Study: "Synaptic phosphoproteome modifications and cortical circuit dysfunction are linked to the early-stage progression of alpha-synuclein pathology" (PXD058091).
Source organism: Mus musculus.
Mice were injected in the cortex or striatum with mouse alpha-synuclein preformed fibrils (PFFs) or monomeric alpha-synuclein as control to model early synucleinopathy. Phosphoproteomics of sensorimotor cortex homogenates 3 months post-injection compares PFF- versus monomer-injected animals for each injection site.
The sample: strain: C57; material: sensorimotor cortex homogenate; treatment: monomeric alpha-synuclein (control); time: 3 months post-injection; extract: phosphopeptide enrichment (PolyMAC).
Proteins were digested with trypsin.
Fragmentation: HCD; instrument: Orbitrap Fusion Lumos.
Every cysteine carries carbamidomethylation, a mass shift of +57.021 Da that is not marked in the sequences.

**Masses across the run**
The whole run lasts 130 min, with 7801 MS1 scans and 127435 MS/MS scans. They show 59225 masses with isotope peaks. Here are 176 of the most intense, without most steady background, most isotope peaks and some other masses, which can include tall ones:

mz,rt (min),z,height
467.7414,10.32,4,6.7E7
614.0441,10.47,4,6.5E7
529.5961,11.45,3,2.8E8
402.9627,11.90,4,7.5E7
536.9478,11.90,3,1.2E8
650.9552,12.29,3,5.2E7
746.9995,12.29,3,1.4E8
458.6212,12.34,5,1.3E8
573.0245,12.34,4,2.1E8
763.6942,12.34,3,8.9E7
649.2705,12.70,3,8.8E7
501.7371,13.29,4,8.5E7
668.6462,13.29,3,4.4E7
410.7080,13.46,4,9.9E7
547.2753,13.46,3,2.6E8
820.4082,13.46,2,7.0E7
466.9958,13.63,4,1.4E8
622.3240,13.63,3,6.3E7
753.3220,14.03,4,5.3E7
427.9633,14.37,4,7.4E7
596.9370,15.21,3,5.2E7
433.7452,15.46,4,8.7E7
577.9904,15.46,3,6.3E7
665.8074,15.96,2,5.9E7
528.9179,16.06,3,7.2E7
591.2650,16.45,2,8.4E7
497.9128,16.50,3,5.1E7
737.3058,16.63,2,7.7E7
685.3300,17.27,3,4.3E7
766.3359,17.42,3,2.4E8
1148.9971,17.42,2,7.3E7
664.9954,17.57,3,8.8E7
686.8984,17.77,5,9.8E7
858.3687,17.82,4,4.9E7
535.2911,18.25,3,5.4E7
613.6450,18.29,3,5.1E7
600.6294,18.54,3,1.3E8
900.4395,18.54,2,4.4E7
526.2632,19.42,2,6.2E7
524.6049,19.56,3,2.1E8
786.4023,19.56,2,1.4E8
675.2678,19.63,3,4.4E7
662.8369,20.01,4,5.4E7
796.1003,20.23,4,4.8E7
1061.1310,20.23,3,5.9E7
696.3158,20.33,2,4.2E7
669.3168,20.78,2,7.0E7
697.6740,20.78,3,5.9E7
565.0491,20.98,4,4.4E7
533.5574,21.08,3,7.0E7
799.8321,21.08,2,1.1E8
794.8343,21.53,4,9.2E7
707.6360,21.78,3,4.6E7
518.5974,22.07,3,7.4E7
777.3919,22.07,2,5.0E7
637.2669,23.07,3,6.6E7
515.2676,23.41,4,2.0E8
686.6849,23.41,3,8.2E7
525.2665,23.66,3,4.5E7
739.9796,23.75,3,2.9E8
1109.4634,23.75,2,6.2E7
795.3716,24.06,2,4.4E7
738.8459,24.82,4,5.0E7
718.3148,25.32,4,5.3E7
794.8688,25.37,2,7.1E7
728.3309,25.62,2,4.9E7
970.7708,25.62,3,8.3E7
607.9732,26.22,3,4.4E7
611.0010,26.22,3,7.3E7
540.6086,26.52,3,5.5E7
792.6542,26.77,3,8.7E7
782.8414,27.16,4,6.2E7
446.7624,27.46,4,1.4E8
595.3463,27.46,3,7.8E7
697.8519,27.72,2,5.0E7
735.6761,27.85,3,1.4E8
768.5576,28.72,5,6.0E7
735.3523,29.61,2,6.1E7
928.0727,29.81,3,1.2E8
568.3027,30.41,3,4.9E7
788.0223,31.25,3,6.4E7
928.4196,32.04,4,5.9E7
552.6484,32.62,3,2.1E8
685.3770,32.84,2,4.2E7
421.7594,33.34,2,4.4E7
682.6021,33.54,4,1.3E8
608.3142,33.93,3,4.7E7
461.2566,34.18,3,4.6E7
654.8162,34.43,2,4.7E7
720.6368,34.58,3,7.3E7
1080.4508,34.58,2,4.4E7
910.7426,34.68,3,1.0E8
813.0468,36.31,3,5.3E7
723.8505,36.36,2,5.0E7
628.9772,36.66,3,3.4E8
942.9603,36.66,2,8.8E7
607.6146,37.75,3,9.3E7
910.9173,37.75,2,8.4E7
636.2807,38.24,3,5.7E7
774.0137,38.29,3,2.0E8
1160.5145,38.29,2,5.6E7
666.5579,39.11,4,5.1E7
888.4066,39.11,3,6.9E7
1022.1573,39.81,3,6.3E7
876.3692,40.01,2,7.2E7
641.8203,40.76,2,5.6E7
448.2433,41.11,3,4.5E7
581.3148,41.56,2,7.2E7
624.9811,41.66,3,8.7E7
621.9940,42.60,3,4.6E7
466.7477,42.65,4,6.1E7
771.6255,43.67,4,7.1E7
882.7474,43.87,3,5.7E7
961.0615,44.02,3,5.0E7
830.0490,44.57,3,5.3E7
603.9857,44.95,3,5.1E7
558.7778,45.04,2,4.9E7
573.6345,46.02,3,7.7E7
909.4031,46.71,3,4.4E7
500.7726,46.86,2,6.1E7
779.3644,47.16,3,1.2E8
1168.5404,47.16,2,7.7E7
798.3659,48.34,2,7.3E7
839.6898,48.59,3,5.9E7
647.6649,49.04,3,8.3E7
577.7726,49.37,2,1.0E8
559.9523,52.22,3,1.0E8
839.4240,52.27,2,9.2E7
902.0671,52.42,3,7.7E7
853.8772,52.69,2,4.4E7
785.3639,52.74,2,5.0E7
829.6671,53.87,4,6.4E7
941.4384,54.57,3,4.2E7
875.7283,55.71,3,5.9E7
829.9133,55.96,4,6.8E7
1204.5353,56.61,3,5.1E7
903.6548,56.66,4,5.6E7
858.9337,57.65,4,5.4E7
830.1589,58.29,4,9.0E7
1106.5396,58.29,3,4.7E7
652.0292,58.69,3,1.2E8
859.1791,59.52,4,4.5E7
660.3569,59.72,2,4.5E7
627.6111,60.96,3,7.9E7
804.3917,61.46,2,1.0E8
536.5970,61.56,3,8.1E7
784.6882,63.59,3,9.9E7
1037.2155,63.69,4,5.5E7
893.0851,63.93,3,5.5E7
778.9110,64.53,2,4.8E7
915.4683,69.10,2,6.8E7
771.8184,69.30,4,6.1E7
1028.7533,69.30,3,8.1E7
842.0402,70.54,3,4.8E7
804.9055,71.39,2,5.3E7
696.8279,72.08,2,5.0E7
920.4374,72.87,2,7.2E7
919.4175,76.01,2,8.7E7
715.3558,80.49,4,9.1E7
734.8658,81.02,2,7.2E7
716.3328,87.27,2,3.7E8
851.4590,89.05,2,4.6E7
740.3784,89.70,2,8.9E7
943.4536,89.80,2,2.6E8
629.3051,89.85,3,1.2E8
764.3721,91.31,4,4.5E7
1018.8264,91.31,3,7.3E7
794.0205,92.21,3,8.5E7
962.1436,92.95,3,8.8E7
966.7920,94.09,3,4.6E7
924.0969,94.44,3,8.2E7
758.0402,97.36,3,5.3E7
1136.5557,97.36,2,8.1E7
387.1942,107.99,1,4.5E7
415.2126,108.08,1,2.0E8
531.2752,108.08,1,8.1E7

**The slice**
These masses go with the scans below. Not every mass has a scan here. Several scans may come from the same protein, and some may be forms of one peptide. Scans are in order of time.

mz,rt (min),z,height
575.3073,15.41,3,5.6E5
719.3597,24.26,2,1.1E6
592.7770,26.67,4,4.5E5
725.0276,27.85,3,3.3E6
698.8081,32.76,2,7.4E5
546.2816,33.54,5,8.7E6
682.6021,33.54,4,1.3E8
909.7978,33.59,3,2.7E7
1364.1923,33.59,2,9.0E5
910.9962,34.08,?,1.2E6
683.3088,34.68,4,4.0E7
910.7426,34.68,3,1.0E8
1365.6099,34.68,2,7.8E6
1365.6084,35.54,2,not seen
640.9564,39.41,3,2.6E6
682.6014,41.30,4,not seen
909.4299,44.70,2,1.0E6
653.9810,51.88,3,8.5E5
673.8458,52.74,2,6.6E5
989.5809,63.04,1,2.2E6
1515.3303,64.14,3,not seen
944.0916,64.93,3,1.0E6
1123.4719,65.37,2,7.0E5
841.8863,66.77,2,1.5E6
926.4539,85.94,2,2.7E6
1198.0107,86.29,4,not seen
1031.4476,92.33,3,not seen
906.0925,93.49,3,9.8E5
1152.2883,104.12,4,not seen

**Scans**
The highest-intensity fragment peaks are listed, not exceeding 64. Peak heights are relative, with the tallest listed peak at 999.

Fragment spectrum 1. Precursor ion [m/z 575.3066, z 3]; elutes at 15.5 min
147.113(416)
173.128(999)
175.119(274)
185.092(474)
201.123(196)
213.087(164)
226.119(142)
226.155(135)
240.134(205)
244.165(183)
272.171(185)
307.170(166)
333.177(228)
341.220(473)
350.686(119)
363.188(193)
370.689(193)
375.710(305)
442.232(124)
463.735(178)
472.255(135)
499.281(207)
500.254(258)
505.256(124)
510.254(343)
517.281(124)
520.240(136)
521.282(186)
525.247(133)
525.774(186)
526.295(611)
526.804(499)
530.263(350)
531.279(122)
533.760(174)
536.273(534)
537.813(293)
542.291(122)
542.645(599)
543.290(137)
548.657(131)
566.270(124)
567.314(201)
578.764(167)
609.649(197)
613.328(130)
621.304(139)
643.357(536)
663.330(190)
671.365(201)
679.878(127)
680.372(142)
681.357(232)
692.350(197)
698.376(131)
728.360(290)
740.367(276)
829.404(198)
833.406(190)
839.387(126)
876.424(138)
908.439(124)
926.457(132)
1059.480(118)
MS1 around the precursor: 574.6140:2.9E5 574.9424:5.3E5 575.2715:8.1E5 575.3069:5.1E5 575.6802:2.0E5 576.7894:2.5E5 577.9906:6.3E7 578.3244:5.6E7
Ions assigned: no assignments
Top hit: not identified

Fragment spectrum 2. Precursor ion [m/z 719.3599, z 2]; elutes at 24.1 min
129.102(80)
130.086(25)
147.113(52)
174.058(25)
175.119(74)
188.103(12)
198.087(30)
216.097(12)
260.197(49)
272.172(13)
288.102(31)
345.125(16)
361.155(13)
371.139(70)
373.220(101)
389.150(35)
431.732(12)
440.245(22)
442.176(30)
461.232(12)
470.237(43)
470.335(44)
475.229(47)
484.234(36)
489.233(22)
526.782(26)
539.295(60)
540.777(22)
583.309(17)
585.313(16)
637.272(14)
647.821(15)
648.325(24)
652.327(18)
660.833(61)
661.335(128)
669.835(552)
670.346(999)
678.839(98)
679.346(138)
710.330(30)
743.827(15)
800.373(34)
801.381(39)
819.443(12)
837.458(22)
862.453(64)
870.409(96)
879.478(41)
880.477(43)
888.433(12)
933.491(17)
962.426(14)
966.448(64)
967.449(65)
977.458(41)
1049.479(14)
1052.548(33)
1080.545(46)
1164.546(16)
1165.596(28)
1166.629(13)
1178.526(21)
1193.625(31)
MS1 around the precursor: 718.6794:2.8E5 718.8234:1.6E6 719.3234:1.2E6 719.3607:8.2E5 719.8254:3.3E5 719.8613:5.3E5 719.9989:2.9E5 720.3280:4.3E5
Ions assigned: no assignments
Top hit: no reliable match

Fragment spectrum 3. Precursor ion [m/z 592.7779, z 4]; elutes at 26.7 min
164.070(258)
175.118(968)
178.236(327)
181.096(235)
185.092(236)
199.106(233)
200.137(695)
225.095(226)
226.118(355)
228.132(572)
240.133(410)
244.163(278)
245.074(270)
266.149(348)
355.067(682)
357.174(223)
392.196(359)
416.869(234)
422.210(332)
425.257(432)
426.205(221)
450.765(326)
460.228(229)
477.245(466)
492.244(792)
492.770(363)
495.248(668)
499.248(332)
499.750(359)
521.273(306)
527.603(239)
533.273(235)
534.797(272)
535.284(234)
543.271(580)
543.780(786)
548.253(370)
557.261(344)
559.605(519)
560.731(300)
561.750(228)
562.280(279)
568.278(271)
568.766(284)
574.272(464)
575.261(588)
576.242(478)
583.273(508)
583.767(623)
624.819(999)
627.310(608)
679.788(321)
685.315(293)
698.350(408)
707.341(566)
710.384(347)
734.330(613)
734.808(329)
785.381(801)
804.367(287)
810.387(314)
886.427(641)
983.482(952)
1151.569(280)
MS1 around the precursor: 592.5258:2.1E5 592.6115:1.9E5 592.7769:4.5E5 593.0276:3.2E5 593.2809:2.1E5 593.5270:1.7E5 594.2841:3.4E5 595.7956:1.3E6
Ions assigned:
175.12: y1 +R
425.26: y3 +LH
627.31: y5 +SD
698.35: y6 +A
785.38: y7 +S
886.43: y8 +T
983.48: y9 +P
492.24: y9++
1151.57: y11 +PA
624.82: y12++ +P
228.13: b2 +NL
533.27: b5 +APH
560.73: b10++
810.39: b8-H3PO4
200.14: a2
568.28: p-H3PO4++++
266.15: int. PPA
357.17: int. APTS
Top hit: NLAPHHAS(+79.97)PDPPAPTSASDLHR [99%]

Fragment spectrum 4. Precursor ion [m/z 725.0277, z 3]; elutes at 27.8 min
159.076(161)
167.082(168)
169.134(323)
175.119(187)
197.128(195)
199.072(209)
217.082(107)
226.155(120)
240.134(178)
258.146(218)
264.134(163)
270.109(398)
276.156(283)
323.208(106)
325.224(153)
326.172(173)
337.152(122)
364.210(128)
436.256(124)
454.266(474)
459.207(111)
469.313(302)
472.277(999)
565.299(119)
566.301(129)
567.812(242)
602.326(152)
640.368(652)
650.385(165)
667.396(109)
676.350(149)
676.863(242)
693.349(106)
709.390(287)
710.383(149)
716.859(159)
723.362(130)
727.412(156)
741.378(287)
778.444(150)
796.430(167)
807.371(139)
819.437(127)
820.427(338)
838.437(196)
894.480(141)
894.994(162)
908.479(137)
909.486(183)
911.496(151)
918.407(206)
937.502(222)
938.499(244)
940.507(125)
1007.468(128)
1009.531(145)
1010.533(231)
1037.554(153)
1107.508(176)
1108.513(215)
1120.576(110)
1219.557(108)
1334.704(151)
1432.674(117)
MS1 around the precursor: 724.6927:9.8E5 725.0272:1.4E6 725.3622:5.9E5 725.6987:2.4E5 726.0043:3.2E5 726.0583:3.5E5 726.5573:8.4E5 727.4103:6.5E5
Ions assigned:
276.16: y2 +EK
472.28: y4 +PV
640.37: y6 +PA
807.37: y7 +S(+79.97)
1107.51: y10 +TAQ
159.08: b2 +AS
741.38: b7
838.44: b8 +P
937.50: b9 +V
258.15: y2-H2O
454.27: y4-H2O
709.39: y7-H3PO4
918.41: y8-NH3
459.21: y8-H2O++
908.48: y9-H3PO4
1009.53: y10-H3PO4
270.11: b3-H2O
723.36: b7-H2O
820.43: b8-H2O
169.13: int. PV-CO
197.13: int. PV
199.07: int. SE-H2O
217.08: int. SE
325.22: int. PVK
326.17: int. EPV
650.39: int. PVKEPV
909.49: y9-H3PO4 isotope
938.50: b9 isotope
1010.53: y10-H3PO4 isotope
1108.51: y10 isotope
Top hit: ASEPVKEPVQTAQS(+79.97)PAPVEK picked at isotope +1 [98%]

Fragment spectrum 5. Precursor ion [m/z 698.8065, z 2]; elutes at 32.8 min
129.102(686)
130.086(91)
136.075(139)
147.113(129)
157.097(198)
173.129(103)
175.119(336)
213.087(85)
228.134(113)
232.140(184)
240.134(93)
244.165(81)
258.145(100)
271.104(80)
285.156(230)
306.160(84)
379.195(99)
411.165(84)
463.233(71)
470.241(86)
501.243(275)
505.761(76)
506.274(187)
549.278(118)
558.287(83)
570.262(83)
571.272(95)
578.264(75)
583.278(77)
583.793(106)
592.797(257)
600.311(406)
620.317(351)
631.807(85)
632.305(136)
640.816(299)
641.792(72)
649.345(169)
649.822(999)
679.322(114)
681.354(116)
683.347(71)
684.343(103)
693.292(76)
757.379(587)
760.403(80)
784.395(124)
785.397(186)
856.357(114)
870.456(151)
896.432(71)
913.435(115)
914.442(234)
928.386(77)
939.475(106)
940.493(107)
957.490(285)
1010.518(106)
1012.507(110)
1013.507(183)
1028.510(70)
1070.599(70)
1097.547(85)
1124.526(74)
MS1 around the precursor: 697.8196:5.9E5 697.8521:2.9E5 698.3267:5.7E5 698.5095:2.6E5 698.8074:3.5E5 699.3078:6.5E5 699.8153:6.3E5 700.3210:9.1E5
Ions assigned:
175.12: y1 +R
306.16: y2 +M
506.27: y4 +SL
620.32: y5 +N
757.38: y6 +H
379.20: y6++
870.46: y7 +L
641.79: y11++
939.48: y8-H3PO4
470.24: y8-H3PO4++
1010.52: y9-H3PO4
505.76: y9-H3PO4++
1097.55: y10-H3PO4
549.28: y10-H3PO4++
592.80: y11-H3PO4++
271.10: b4-H2O
679.32: b8-H3PO4
1124.53: b12-H3PO4
649.82: p-H3PO4++
Top hit: GGSSAS(+79.97)LHNSLMR [65%]; else GGSS(+79.97)ASLHNSLMR [25%]
The fragments leave the site open.

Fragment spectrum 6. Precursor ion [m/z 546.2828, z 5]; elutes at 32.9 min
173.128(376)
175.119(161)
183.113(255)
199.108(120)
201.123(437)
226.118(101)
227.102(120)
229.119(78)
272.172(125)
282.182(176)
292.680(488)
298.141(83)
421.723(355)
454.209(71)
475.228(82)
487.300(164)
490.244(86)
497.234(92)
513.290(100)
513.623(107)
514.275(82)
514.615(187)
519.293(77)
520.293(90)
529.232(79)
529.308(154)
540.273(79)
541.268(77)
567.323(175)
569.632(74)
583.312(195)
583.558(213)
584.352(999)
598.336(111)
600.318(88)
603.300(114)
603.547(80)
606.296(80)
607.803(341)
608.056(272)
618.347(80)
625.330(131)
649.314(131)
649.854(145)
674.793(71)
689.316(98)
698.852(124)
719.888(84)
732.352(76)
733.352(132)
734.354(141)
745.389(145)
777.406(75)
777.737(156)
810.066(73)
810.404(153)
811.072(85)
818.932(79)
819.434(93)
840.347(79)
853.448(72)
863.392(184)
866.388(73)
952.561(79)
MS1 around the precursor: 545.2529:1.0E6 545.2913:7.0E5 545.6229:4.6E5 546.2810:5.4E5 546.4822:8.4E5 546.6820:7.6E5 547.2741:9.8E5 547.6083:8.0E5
Ions assigned:
175.12: y1 +R
272.17: y2 +P
487.30: y4 +SK
584.35: y5 +P
292.68: y5++
952.56: y9
598.34: y11++ +KD
719.89: y14++ +AGD
818.93: y16++ +PT
810.07: y23+++
201.12: b2 +VT
567.32: y5-NH3
853.45: y17-H3PO4++
183.11: b2-H2O
282.18: b3-H2O
173.13: a2
298.14: int. PEA
497.23: int. PEAQA
625.33: int. PEAQAK
810.40: y23+++ isotope
819.43: y16++ isotope
Top hit: VTVPEAQAKS(+79.97)PTAGDKDGPTLPSKPR [85%]; else VTVPEAQAKSPT(+79.97)AGDKDGPTLPSKPR [5%]
The fragments leave the site open.

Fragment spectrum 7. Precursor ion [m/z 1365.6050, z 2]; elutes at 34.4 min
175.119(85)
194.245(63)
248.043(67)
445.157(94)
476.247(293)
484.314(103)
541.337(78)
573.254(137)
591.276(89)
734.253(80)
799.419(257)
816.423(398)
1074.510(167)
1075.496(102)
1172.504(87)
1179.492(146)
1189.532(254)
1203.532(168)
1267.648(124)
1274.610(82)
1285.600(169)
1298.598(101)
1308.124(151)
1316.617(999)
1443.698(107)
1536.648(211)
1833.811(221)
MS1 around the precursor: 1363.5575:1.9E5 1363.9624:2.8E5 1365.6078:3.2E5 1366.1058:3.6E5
Ions assigned:
175.12: y1 +R
476.25: y4 +ETA
591.28: y5 +D
816.42: y7 +PK
1074.51: y9 +EE
1189.53: y10 +D
484.31: b4
541.34: b5 +G
799.42: b7 +EE
1172.50: y10-NH3
1536.65: y13-H3PO4
1833.81: y16-H3PO4
1203.53: y21-H3PO4++
1443.70: b13-H3PO4
1316.62: p-H3PO4++
445.16: int. EGEE
Top hit: LLKEGEEPTVYS(+79.97)DDEEPKDETAR [95%]

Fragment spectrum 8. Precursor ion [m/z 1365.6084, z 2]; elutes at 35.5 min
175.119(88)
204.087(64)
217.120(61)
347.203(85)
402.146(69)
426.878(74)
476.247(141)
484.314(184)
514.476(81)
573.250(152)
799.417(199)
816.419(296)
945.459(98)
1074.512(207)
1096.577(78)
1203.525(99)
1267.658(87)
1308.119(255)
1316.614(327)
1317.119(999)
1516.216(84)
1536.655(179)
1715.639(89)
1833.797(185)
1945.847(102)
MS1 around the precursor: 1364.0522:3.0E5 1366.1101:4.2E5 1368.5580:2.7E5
Same precursor as scan 7. Shared peaks include scan 7's b4, b7, y1, y4, y7 and y9.
Ions assigned:
175.12: y1 +R
347.20: y3 +TA
476.25: y4 +E
816.42: y7 +PKD
945.46: y8 +E
1074.51: y9 +E
484.31: b4
799.42: b7 +GEE
1096.58: b10 +PTV
1536.66: y13-H3PO4
1833.80: y16-H3PO4
1203.53: y21-H3PO4++
1316.61: p-H3PO4++
1317.12: p-H3PO4++ isotope
Top hit: LLKEGEEPTVYS(+79.97)DDEEPKDETAR [90%]

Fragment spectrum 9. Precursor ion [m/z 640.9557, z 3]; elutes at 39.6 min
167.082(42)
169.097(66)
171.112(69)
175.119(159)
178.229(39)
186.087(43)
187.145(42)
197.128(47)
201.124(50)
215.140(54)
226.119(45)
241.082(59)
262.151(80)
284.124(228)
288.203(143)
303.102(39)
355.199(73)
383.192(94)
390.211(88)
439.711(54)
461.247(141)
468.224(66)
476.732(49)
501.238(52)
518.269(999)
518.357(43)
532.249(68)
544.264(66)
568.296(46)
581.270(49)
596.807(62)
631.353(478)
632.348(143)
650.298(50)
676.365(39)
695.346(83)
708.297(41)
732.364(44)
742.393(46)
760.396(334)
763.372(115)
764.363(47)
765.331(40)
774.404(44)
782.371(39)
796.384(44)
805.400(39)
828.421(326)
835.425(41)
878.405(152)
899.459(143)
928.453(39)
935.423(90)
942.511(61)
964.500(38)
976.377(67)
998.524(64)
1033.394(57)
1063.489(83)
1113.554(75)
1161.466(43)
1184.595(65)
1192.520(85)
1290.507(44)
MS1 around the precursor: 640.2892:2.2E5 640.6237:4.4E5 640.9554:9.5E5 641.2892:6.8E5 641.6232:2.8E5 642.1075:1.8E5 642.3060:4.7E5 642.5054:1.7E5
Ions assigned:
175.12: y1 +R
262.15: y2 +S
390.21: y3 +Q
461.25: y4 +A
518.27: y5 +G
631.35: y6 +L
760.40: y7 +E
171.11: b2 +GL
581.27: b6
976.38: b9 +S(+79.97)LD
1033.39: b10 +G
1161.47: b11 +Q
1290.51: b12 +E
501.24: y5-NH3
742.39: y7-H2O
928.45: y9-NH3
650.30: b7-H3PO4
763.37: b8-H3PO4
878.41: b9-H3PO4
439.71: b9-H3PO4++
935.42: b10-H3PO4
1063.49: b11-H3PO4
532.25: b11-H3PO4++
1192.52: b12-H3PO4
186.09: int. GQ
201.12: int. LS
Top hit: GLSDHAS(+79.97)LDGQELGAQSR [98%]

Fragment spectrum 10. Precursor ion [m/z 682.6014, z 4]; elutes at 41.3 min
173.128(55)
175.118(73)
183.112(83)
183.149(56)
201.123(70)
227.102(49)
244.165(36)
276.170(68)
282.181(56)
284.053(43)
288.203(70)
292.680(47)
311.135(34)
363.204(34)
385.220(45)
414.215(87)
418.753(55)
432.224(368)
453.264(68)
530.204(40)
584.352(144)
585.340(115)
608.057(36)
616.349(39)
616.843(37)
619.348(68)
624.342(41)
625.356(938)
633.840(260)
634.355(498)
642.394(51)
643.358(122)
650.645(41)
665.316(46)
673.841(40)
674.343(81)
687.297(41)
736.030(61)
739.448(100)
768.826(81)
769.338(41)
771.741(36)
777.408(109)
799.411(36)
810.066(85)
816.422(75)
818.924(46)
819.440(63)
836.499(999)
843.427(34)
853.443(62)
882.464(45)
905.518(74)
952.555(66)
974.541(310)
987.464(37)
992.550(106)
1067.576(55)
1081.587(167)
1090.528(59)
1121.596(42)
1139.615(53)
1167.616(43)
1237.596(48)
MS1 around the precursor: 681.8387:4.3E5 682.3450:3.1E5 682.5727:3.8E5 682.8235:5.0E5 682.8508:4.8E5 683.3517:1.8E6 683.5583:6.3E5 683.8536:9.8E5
Same neutral mass as scan 6, at another charge, but 8 min later. The peaks in common include scan 6's b2, y1, y5, y5++, y9 and y23+++.
Ions assigned:
175.12: y1 +R
584.35: y5
292.68: y5++
952.56: y9
1067.58: y10 +D
810.07: y23+++
201.12: b2 +VT
853.44: y17-H3PO4++
183.11: b2-H2O
282.18: b3-H2O
173.13: a2
Top hit: VTVPEAQAKS(+79.97)PTAGDKDGPTLPSKPR [85%]

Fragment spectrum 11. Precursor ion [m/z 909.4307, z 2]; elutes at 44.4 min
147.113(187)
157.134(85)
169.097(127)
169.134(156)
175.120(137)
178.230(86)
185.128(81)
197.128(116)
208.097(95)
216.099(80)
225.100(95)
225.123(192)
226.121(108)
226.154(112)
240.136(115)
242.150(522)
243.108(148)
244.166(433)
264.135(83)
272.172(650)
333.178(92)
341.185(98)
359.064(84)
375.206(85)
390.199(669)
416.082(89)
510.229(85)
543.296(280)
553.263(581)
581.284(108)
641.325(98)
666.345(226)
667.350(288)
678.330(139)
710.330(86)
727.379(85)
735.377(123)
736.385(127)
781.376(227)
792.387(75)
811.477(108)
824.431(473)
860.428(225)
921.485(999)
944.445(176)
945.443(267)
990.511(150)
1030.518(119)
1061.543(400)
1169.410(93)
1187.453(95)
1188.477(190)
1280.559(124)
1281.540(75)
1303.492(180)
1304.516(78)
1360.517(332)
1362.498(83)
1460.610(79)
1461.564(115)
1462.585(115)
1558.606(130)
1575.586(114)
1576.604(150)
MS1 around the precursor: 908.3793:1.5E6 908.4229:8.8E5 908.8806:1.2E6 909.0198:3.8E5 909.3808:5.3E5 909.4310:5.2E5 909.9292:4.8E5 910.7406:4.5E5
Ions assigned:
147.11: y1 +K
244.17: y2 +P
375.21: y3 +M
543.30: y5 +PA
727.38: y7 +PS
824.43: y8 +P
921.49: y9 +P
185.13: b2 +AL
226.15: y2-H2O
990.51: y10-H3PO4
1061.54: y11-H3PO4
341.19: b4-H2O
641.33: b8-H2O
157.13: a2
Top hit: ALSSGGSVAS(+79.97)PPPSPAMPK [99%]

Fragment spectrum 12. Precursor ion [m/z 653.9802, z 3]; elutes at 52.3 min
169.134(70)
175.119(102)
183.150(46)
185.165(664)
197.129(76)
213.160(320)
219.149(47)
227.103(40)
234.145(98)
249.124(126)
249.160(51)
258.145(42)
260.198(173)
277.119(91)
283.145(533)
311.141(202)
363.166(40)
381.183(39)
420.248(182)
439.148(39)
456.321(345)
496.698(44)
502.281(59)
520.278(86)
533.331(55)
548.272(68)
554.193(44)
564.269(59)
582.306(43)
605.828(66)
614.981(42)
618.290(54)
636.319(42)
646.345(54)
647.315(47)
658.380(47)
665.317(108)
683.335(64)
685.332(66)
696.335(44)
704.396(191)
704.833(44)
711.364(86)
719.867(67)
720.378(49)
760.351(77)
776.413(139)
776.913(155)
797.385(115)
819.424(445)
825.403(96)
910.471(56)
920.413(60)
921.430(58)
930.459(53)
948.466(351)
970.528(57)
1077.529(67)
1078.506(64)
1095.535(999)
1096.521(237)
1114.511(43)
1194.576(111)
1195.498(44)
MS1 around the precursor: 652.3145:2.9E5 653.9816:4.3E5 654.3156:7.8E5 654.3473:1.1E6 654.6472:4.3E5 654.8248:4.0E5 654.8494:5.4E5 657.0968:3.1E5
Ions assigned:
260.20: y2 +LK
456.32: y4 +PV
658.38: y6 +SD
970.53: y9 +PSQ
647.32: y11++ +RS(+79.97)
704.83: y12++ +D
825.40: y14++ +LQ
311.14: b2 +FY
520.28: y10-H3PO4++
719.87: y13-H3PO4++
760.35: y13-NH3++
776.41: y14-H3PO4++
283.15: a2
776.91: y14-H3PO4++ isotope
Top hit: FYLQDRS(+79.97)PSQSDPVLK [90%]; else FYLQDRSPS(+79.97)QSDPVLK [5%]
The fragments leave the site open.
Another precursor seems to contribute: IVFEDGNISVSK (2+), giving b2 213.16, y2 234.15, y4 420.25, y5 533.33, y7 704.40, y8 819.42, y9 948.47, y10 1095.54

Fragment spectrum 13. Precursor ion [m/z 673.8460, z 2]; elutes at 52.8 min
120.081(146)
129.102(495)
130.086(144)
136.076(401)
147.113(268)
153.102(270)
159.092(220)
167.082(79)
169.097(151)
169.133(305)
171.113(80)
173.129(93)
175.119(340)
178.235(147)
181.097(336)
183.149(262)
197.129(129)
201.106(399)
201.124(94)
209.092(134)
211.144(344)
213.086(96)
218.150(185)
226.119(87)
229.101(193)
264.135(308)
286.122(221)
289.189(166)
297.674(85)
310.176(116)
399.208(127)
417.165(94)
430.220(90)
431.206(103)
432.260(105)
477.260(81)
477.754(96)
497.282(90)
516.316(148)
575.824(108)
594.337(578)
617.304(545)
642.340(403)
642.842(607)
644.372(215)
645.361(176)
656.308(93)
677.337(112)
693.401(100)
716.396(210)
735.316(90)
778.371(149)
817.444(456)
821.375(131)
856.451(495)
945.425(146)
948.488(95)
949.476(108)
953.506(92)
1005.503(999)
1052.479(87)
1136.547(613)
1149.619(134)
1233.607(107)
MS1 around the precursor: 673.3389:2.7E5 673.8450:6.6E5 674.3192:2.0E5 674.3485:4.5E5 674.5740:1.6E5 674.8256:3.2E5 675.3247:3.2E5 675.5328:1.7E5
Ions assigned:
147.11: y1 +K
218.15: y2 +A
289.19: y3 +A
516.32: y5 +NL
645.36: y6 +E
716.40: y7 +A
817.44: y8 +T
948.49: y9 +M
1005.50: y10 +G
1136.55: y11 +M
1233.61: y12 +P
617.30: y12++
211.14: b2 +LP
399.21: b4 +MG
945.43: b9
129.10: y1-H2O
130.09: y1-NH3
201.12: y2-NH3
183.15: a2
286.12: int. PMG
417.17: int. PMGM
Top hit: LPMGMTAENLAAK [99%]

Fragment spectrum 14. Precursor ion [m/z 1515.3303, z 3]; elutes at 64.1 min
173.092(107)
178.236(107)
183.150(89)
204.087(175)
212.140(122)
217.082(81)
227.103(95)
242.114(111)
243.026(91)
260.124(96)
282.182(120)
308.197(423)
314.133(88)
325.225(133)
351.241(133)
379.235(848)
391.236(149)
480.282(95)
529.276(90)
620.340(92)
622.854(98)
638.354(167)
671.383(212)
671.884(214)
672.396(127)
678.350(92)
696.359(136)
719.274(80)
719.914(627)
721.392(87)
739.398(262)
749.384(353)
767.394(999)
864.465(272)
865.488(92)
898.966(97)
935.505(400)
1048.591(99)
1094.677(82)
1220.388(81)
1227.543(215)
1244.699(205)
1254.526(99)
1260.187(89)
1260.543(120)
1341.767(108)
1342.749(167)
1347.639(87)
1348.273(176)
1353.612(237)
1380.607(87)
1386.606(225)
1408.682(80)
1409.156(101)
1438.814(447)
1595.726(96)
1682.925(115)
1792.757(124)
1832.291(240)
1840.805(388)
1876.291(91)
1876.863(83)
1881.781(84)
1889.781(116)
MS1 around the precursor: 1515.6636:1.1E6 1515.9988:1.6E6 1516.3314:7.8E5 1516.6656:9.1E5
Ions assigned:
864.47: y7
935.51: y8 +A
1048.59: y9 +I
1244.70: y11 +PV
622.85: y11++
1341.77: y12 +P
671.38: y12++
1438.81: y13 +P
719.91: y13++
898.97: y16++ +DNE
173.09: b2 +TA
260.12: b3 +S
696.36: b7
767.39: b8 +A
1227.54: b12
242.11: b3-H2O
678.35: b7-H2O
749.38: b8-H2O
739.40: a8
217.08: int. SE
227.10: int. EP
282.18: int. PLA
308.20: int. PPL
314.13: int. SEP
379.24: int. PPLA
391.24: int. PPPV
671.88: y12++ isotope
Top hit: TASEPPLAPPVS(+79.97)EEEDEEEEEEEDDNEPPPVIAPRPEHTK [90%]

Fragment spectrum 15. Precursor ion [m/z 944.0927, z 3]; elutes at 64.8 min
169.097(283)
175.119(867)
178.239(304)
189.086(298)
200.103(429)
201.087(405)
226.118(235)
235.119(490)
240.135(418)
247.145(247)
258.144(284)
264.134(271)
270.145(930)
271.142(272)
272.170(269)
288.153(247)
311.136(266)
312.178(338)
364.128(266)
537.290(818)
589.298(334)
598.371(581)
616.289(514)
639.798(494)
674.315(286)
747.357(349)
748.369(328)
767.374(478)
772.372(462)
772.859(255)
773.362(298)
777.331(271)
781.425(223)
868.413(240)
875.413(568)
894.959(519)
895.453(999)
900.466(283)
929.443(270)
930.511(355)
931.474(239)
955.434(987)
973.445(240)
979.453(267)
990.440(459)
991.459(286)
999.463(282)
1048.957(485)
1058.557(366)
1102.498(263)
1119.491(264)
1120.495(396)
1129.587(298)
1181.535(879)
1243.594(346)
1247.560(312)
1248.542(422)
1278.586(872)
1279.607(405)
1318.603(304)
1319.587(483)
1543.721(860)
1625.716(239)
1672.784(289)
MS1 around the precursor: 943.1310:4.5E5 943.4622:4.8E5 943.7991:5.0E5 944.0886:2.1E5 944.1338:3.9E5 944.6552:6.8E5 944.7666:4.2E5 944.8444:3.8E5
Ions assigned:
175.12: y1 +R
537.29: y5
767.37: y7 +TE
955.43: y9 +GM
1181.54: y11 +PE
1278.59: y12 +P
639.80: y12++
189.09: b2 +TS
288.15: b3 +V
674.32: y13-H3PO4++
1543.72: y15-H3PO4
772.37: y15-H3PO4++
1672.78: y16-H3PO4
270.15: b3-H2O
1279.61: b26-H3PO4++
1319.59: b26-H2O++
240.14: int. LGS-H2O
258.14: int. LGS
364.13: int. PVS(+79.97)
Top hit: TSVLGSSEDAIEPVS(+79.97)PPEGMTEPGHAR [90%]

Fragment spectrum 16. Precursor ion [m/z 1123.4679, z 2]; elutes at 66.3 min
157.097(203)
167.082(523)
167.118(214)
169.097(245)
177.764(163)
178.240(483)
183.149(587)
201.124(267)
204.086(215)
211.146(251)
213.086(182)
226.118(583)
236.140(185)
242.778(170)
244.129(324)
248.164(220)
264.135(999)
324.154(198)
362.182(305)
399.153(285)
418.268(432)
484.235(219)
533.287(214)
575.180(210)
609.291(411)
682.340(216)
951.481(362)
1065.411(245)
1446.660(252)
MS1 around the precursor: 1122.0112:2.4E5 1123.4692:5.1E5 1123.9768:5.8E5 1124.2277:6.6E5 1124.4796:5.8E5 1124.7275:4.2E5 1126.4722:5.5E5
Ions assigned: no assignments
Top hit: no peptide assigned

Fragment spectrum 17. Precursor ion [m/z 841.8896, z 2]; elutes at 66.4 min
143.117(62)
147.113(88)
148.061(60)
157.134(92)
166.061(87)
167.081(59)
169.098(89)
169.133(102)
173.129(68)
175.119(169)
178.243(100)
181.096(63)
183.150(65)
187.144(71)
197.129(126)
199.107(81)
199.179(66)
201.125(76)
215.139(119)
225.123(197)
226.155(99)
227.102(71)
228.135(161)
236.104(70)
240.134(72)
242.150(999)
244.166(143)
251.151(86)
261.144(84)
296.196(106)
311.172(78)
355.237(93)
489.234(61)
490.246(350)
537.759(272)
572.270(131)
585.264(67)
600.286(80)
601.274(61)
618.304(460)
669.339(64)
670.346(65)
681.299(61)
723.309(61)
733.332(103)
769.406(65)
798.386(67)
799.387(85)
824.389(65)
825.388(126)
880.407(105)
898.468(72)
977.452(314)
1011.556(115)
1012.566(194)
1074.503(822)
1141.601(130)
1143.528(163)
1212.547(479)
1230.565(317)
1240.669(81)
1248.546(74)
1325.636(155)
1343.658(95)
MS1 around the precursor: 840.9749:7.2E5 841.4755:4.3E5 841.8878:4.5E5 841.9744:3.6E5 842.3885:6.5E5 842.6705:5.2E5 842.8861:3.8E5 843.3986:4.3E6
Ions assigned:
175.12: y1 +R
490.25: y4 +PMS
618.30: y5 +Q
733.33: y6 +D
880.41: y7 +F
977.45: y8 +P
489.23: y8++
1074.50: y9 +P
537.76: y9++
242.15: b2 +LQ
355.24: b3 +I
600.29: y5-H2O
601.27: y5-NH3
1143.53: y10-H3PO4
572.27: y10-H3PO4++
1230.57: y11-H3PO4
1343.66: y12-H3PO4
225.12: b2-NH3
173.13: int. IS-CO
201.13: int. IS
585.26: int. PPFDQ
Top hit: LQISS(+79.97)PPFDQPMSR [99%]

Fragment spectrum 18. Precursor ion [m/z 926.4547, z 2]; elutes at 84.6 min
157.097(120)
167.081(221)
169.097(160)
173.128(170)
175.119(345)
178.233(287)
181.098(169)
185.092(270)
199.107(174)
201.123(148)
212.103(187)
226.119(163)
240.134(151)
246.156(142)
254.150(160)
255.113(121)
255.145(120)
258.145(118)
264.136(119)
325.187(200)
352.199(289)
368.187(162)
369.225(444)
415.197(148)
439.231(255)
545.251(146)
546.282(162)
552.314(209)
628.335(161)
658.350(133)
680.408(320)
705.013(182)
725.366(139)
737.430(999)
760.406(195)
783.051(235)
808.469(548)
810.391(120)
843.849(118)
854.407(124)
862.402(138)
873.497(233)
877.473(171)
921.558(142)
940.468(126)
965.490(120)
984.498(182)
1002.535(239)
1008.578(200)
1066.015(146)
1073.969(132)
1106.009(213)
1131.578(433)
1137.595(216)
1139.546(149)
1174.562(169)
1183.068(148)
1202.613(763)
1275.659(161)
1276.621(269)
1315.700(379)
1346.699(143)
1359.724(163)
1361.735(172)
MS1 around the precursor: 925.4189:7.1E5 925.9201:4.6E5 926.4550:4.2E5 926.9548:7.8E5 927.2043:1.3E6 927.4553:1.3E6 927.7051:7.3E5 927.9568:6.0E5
Ions assigned:
175.12: y1 +R
246.16: y2 +A
546.28: y4 +HY
760.41: y6 +TL
873.50: y7 +I
1002.54: y8 +E
1131.58: y9 +E
1202.61: y10 +A
1315.70: y11 +L
658.35: y11++
439.23: b5-H3PO4
552.31: b6-H3PO4
352.20: int. TLH
Top hit: ALNS(+79.97)ALAEEITLHYAR [99%]

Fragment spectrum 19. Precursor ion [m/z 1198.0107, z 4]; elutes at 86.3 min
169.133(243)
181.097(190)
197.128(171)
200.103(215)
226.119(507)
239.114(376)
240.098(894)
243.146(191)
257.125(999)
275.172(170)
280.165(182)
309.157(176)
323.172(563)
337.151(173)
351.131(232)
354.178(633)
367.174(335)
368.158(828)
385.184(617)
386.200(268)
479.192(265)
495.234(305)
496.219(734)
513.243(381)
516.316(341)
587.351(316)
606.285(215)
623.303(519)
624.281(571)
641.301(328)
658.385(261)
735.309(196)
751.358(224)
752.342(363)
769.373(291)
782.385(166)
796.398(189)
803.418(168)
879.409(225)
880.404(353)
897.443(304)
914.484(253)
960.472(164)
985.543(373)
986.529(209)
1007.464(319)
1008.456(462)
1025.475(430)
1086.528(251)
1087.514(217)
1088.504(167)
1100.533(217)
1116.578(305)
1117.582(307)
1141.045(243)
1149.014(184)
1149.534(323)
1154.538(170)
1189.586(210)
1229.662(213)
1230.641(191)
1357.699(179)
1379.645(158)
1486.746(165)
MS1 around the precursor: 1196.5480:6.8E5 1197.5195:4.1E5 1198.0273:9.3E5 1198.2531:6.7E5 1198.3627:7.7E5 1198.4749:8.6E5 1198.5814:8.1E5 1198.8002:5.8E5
Ions assigned: no assignments
Top hit: unassigned

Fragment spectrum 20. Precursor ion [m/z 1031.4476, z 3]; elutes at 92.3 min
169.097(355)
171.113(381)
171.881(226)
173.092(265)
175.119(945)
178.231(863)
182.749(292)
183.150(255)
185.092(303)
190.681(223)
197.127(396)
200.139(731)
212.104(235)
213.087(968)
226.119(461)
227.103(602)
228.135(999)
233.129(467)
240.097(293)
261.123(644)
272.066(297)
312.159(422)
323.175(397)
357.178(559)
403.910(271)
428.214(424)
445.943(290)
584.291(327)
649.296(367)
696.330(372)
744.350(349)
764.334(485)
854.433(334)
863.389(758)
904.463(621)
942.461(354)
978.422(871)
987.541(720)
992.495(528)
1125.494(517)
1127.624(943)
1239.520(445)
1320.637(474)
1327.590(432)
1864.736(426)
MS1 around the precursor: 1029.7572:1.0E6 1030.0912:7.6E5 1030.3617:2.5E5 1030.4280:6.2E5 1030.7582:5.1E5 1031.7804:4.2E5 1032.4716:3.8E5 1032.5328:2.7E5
Ions assigned:
175.12: y1 +R
649.30: y5
764.33: y6 +D
863.39: y7 +V
978.42: y8 +D
1125.49: y9 +F
1239.52: y10 +N
228.14: b2 +NL
357.18: b3 +E
428.21: b4 +A
200.14: a2
Top hit: NLEAPYIPDVSS(+79.97)PSDTSNFDVDDDMLR [40%]; else NLEAPYIPDVS(+79.97)SPSDTSNFDVDDDMLR [15%]; else NLEAPYIPDVSSPS(+79.97)DTSNFDVDDDMLR [15%]; else NLEAPYIPDVSSPSDTS(+79.97)NFDVDDDMLR [5%]
The fragments leave the site open.

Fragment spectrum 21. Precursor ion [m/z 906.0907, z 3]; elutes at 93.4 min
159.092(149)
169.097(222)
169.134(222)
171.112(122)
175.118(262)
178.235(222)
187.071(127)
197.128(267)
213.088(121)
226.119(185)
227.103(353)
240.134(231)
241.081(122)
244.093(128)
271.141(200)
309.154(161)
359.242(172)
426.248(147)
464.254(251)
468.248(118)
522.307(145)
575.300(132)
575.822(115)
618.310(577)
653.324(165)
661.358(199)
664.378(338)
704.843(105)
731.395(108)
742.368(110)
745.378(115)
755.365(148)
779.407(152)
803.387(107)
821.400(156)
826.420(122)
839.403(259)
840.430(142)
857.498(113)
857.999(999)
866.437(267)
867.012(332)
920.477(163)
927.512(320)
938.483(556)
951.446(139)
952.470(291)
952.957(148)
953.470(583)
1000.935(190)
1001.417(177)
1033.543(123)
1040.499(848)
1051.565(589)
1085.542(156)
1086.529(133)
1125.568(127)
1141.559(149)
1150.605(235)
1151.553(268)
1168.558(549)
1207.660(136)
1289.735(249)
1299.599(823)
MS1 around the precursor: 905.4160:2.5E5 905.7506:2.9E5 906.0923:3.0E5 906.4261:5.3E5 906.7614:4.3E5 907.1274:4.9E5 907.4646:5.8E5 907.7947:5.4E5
Ions assigned:
175.12: y1 +R
359.24: y3 +LA
522.31: y4 +Y
664.38: y6 +AA
779.41: y7 +D
866.44: y8 +S
953.47: y9 +S
1040.50: y10 +S
1168.56: y11 +Q
653.32: b6
821.40: b8-H3PO4
1033.54: b10-H3PO4
271.14: int. VGN
Top hit: PPETIDS(+79.97)VIVGNVM(+15.99)QSSSDAAYLAR [80%]; else PPET(+79.97)IDSVIVGNVM(+15.99)QSSSDAAYLAR [15%]
The fragments leave the site open.

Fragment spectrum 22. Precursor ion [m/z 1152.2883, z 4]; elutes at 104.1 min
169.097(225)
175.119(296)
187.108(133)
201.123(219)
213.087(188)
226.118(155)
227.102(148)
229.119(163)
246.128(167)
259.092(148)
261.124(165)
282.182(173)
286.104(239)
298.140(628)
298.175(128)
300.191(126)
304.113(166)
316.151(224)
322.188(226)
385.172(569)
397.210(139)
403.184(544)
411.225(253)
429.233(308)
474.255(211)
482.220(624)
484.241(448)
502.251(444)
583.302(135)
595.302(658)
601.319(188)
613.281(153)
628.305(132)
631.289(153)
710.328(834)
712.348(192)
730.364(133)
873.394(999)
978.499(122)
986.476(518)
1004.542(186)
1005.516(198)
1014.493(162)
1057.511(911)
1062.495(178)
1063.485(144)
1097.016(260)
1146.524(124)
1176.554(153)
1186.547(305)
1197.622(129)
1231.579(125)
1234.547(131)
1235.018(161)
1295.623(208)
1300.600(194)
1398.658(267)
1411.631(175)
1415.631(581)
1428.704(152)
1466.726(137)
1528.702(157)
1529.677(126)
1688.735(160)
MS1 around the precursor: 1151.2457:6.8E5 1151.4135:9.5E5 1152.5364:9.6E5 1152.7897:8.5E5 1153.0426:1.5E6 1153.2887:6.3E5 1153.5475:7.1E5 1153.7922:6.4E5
Ions assigned:
175.12: y1 +R
322.19: y2 +F
482.22: y3 +C
595.30: y4 +I
710.33: y5 +D
873.39: y6 +Y
986.48: y7 +L
1057.51: y8 +A
1186.55: y9 +E
1300.60: y10 +N
1415.63: y11 +D
1528.70: y12 +I
1688.74: y13 +C
187.11: b2 +VS
403.18: b4 +DT
502.25: b5 +V
601.32: b6 +V
730.36: b7 +E
1176.55: b11
169.10: b2-H2O
385.17: b4-H2O
484.24: b5-H2O
583.30: b6-H2O
712.35: b7-H2O
474.26: a5
201.12: int. TV
227.10: int. EP
229.12: int. VE
261.12: int. PY
282.18: int. TVV-H2O
286.10: int. SDT-H2O
298.14: int. DTV-H2O
300.19: int. TVV
304.11: int. SDT
316.15: int. DTV
429.23: int. TVVE
Top hit: VSDTVVEPYN(+0.98)AVLSIHQLIENTDACFCIDNEALYDICFR picked at isotope +1 [70%]; else VSDTVVEPYNAVLSIHQLIEN(+0.98)TDACFCIDNEALYDICFR picked at isotope +1 [10%]

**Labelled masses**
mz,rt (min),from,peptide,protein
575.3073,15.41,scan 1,no label,-
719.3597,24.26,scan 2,no label,-
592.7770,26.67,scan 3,NLAPHHAS(+79.97)PDPPAPTSASDLHR,Ncor2
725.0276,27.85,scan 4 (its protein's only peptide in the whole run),ASEPVKEPVQTAQS(+79.97)PAPVEK picked at isotope +1,Scaf8 (rests on one peptide)
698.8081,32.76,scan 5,GGSSAS(+79.97)LHNSLMR (site uncertain),Slc24a2
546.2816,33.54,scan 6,VTVPEAQAKS(+79.97)PTAGDKDGPTLPSKPR (site uncertain),Slc24a2
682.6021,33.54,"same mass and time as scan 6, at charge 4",VTVPEAQAKS(+79.97)PTAGDKDGPTLPSKPR (site uncertain),Slc24a2
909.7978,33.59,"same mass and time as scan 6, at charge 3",VTVPEAQAKS(+79.97)PTAGDKDGPTLPSKPR (site uncertain),Slc24a2
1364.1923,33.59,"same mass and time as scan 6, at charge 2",VTVPEAQAKS(+79.97)PTAGDKDGPTLPSKPR (site uncertain),Slc24a2
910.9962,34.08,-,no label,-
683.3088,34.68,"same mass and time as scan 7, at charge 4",LLKEGEEPTVYS(+79.97)DDEEPKDETAR,Pgrmc1
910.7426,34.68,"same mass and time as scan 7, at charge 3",LLKEGEEPTVYS(+79.97)DDEEPKDETAR,Pgrmc1
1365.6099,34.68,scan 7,LLKEGEEPTVYS(+79.97)DDEEPKDETAR,Pgrmc1
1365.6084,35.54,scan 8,LLKEGEEPTVYS(+79.97)DDEEPKDETAR,Pgrmc1
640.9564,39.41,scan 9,GLSDHAS(+79.97)LDGQELGAQSR,Sh3bp5l
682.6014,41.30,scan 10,VTVPEAQAKS(+79.97)PTAGDKDGPTLPSKPR,Slc24a2
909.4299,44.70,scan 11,ALSSGGSVAS(+79.97)PPPSPAMPK,Gigyf1
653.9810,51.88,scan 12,FYLQDRS(+79.97)PSQSDPVLK (site uncertain),Glod4
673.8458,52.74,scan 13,LPMGMTAENLAAK,Acaa2
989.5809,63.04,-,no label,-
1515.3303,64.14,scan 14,TASEPPLAPPVS(+79.97)EEEDEEEEEEEDDNEPPPVIAPRPEHTK,Pak3
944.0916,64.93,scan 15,TSVLGSSEDAIEPVS(+79.97)PPEGMTEPGHAR,Ncor2
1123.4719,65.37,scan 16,no label,-
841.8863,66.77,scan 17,LQISS(+79.97)PPFDQPMSR,Cdk17
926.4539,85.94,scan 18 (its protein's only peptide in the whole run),ALNS(+79.97)ALAEEITLHYAR,Ppp1r3f (rests on one peptide)
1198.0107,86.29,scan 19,no label,-
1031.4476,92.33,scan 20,NLEAPYIPDVSS(+79.97)PSDTSNFDVDDDMLR (only a guess),"Cdc42bpb, if the peptide is right"
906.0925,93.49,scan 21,PPETIDS(+79.97)VIVGNVM(+15.99)QSSSDAAYLAR (site uncertain),Acaa2
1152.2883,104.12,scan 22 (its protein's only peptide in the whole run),VSDTVVEPYN(+0.98)AVLSIHQLIENTDACFCIDNEALYDICFR picked at isotope +1 (uncertain),"Tubb1, if the peptide is right (rests on one peptide)"

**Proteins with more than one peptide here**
- Scans 3 and 15: 2 peptides of Nuclear receptor corepressor 2 (Ncor2, Q9WU42). These scans cover residues 1956-1977 and 2167-2193 of its 2472 residues.
- Scans 5, 6 and 10: 2 peptides of Sodium/potassium/calcium exchanger 2 (Slc24a2, Q8BUN9). These scans cover residues 303-328 and 332-344 of its 666 residues.
- Scans 13 and 21: 2 peptides of 3-ketoacyl-CoA thiolase, mitochondrial (Acaa2, Q8BWT1). These scans cover residues 47-71 and 159-171 of its 397 residues.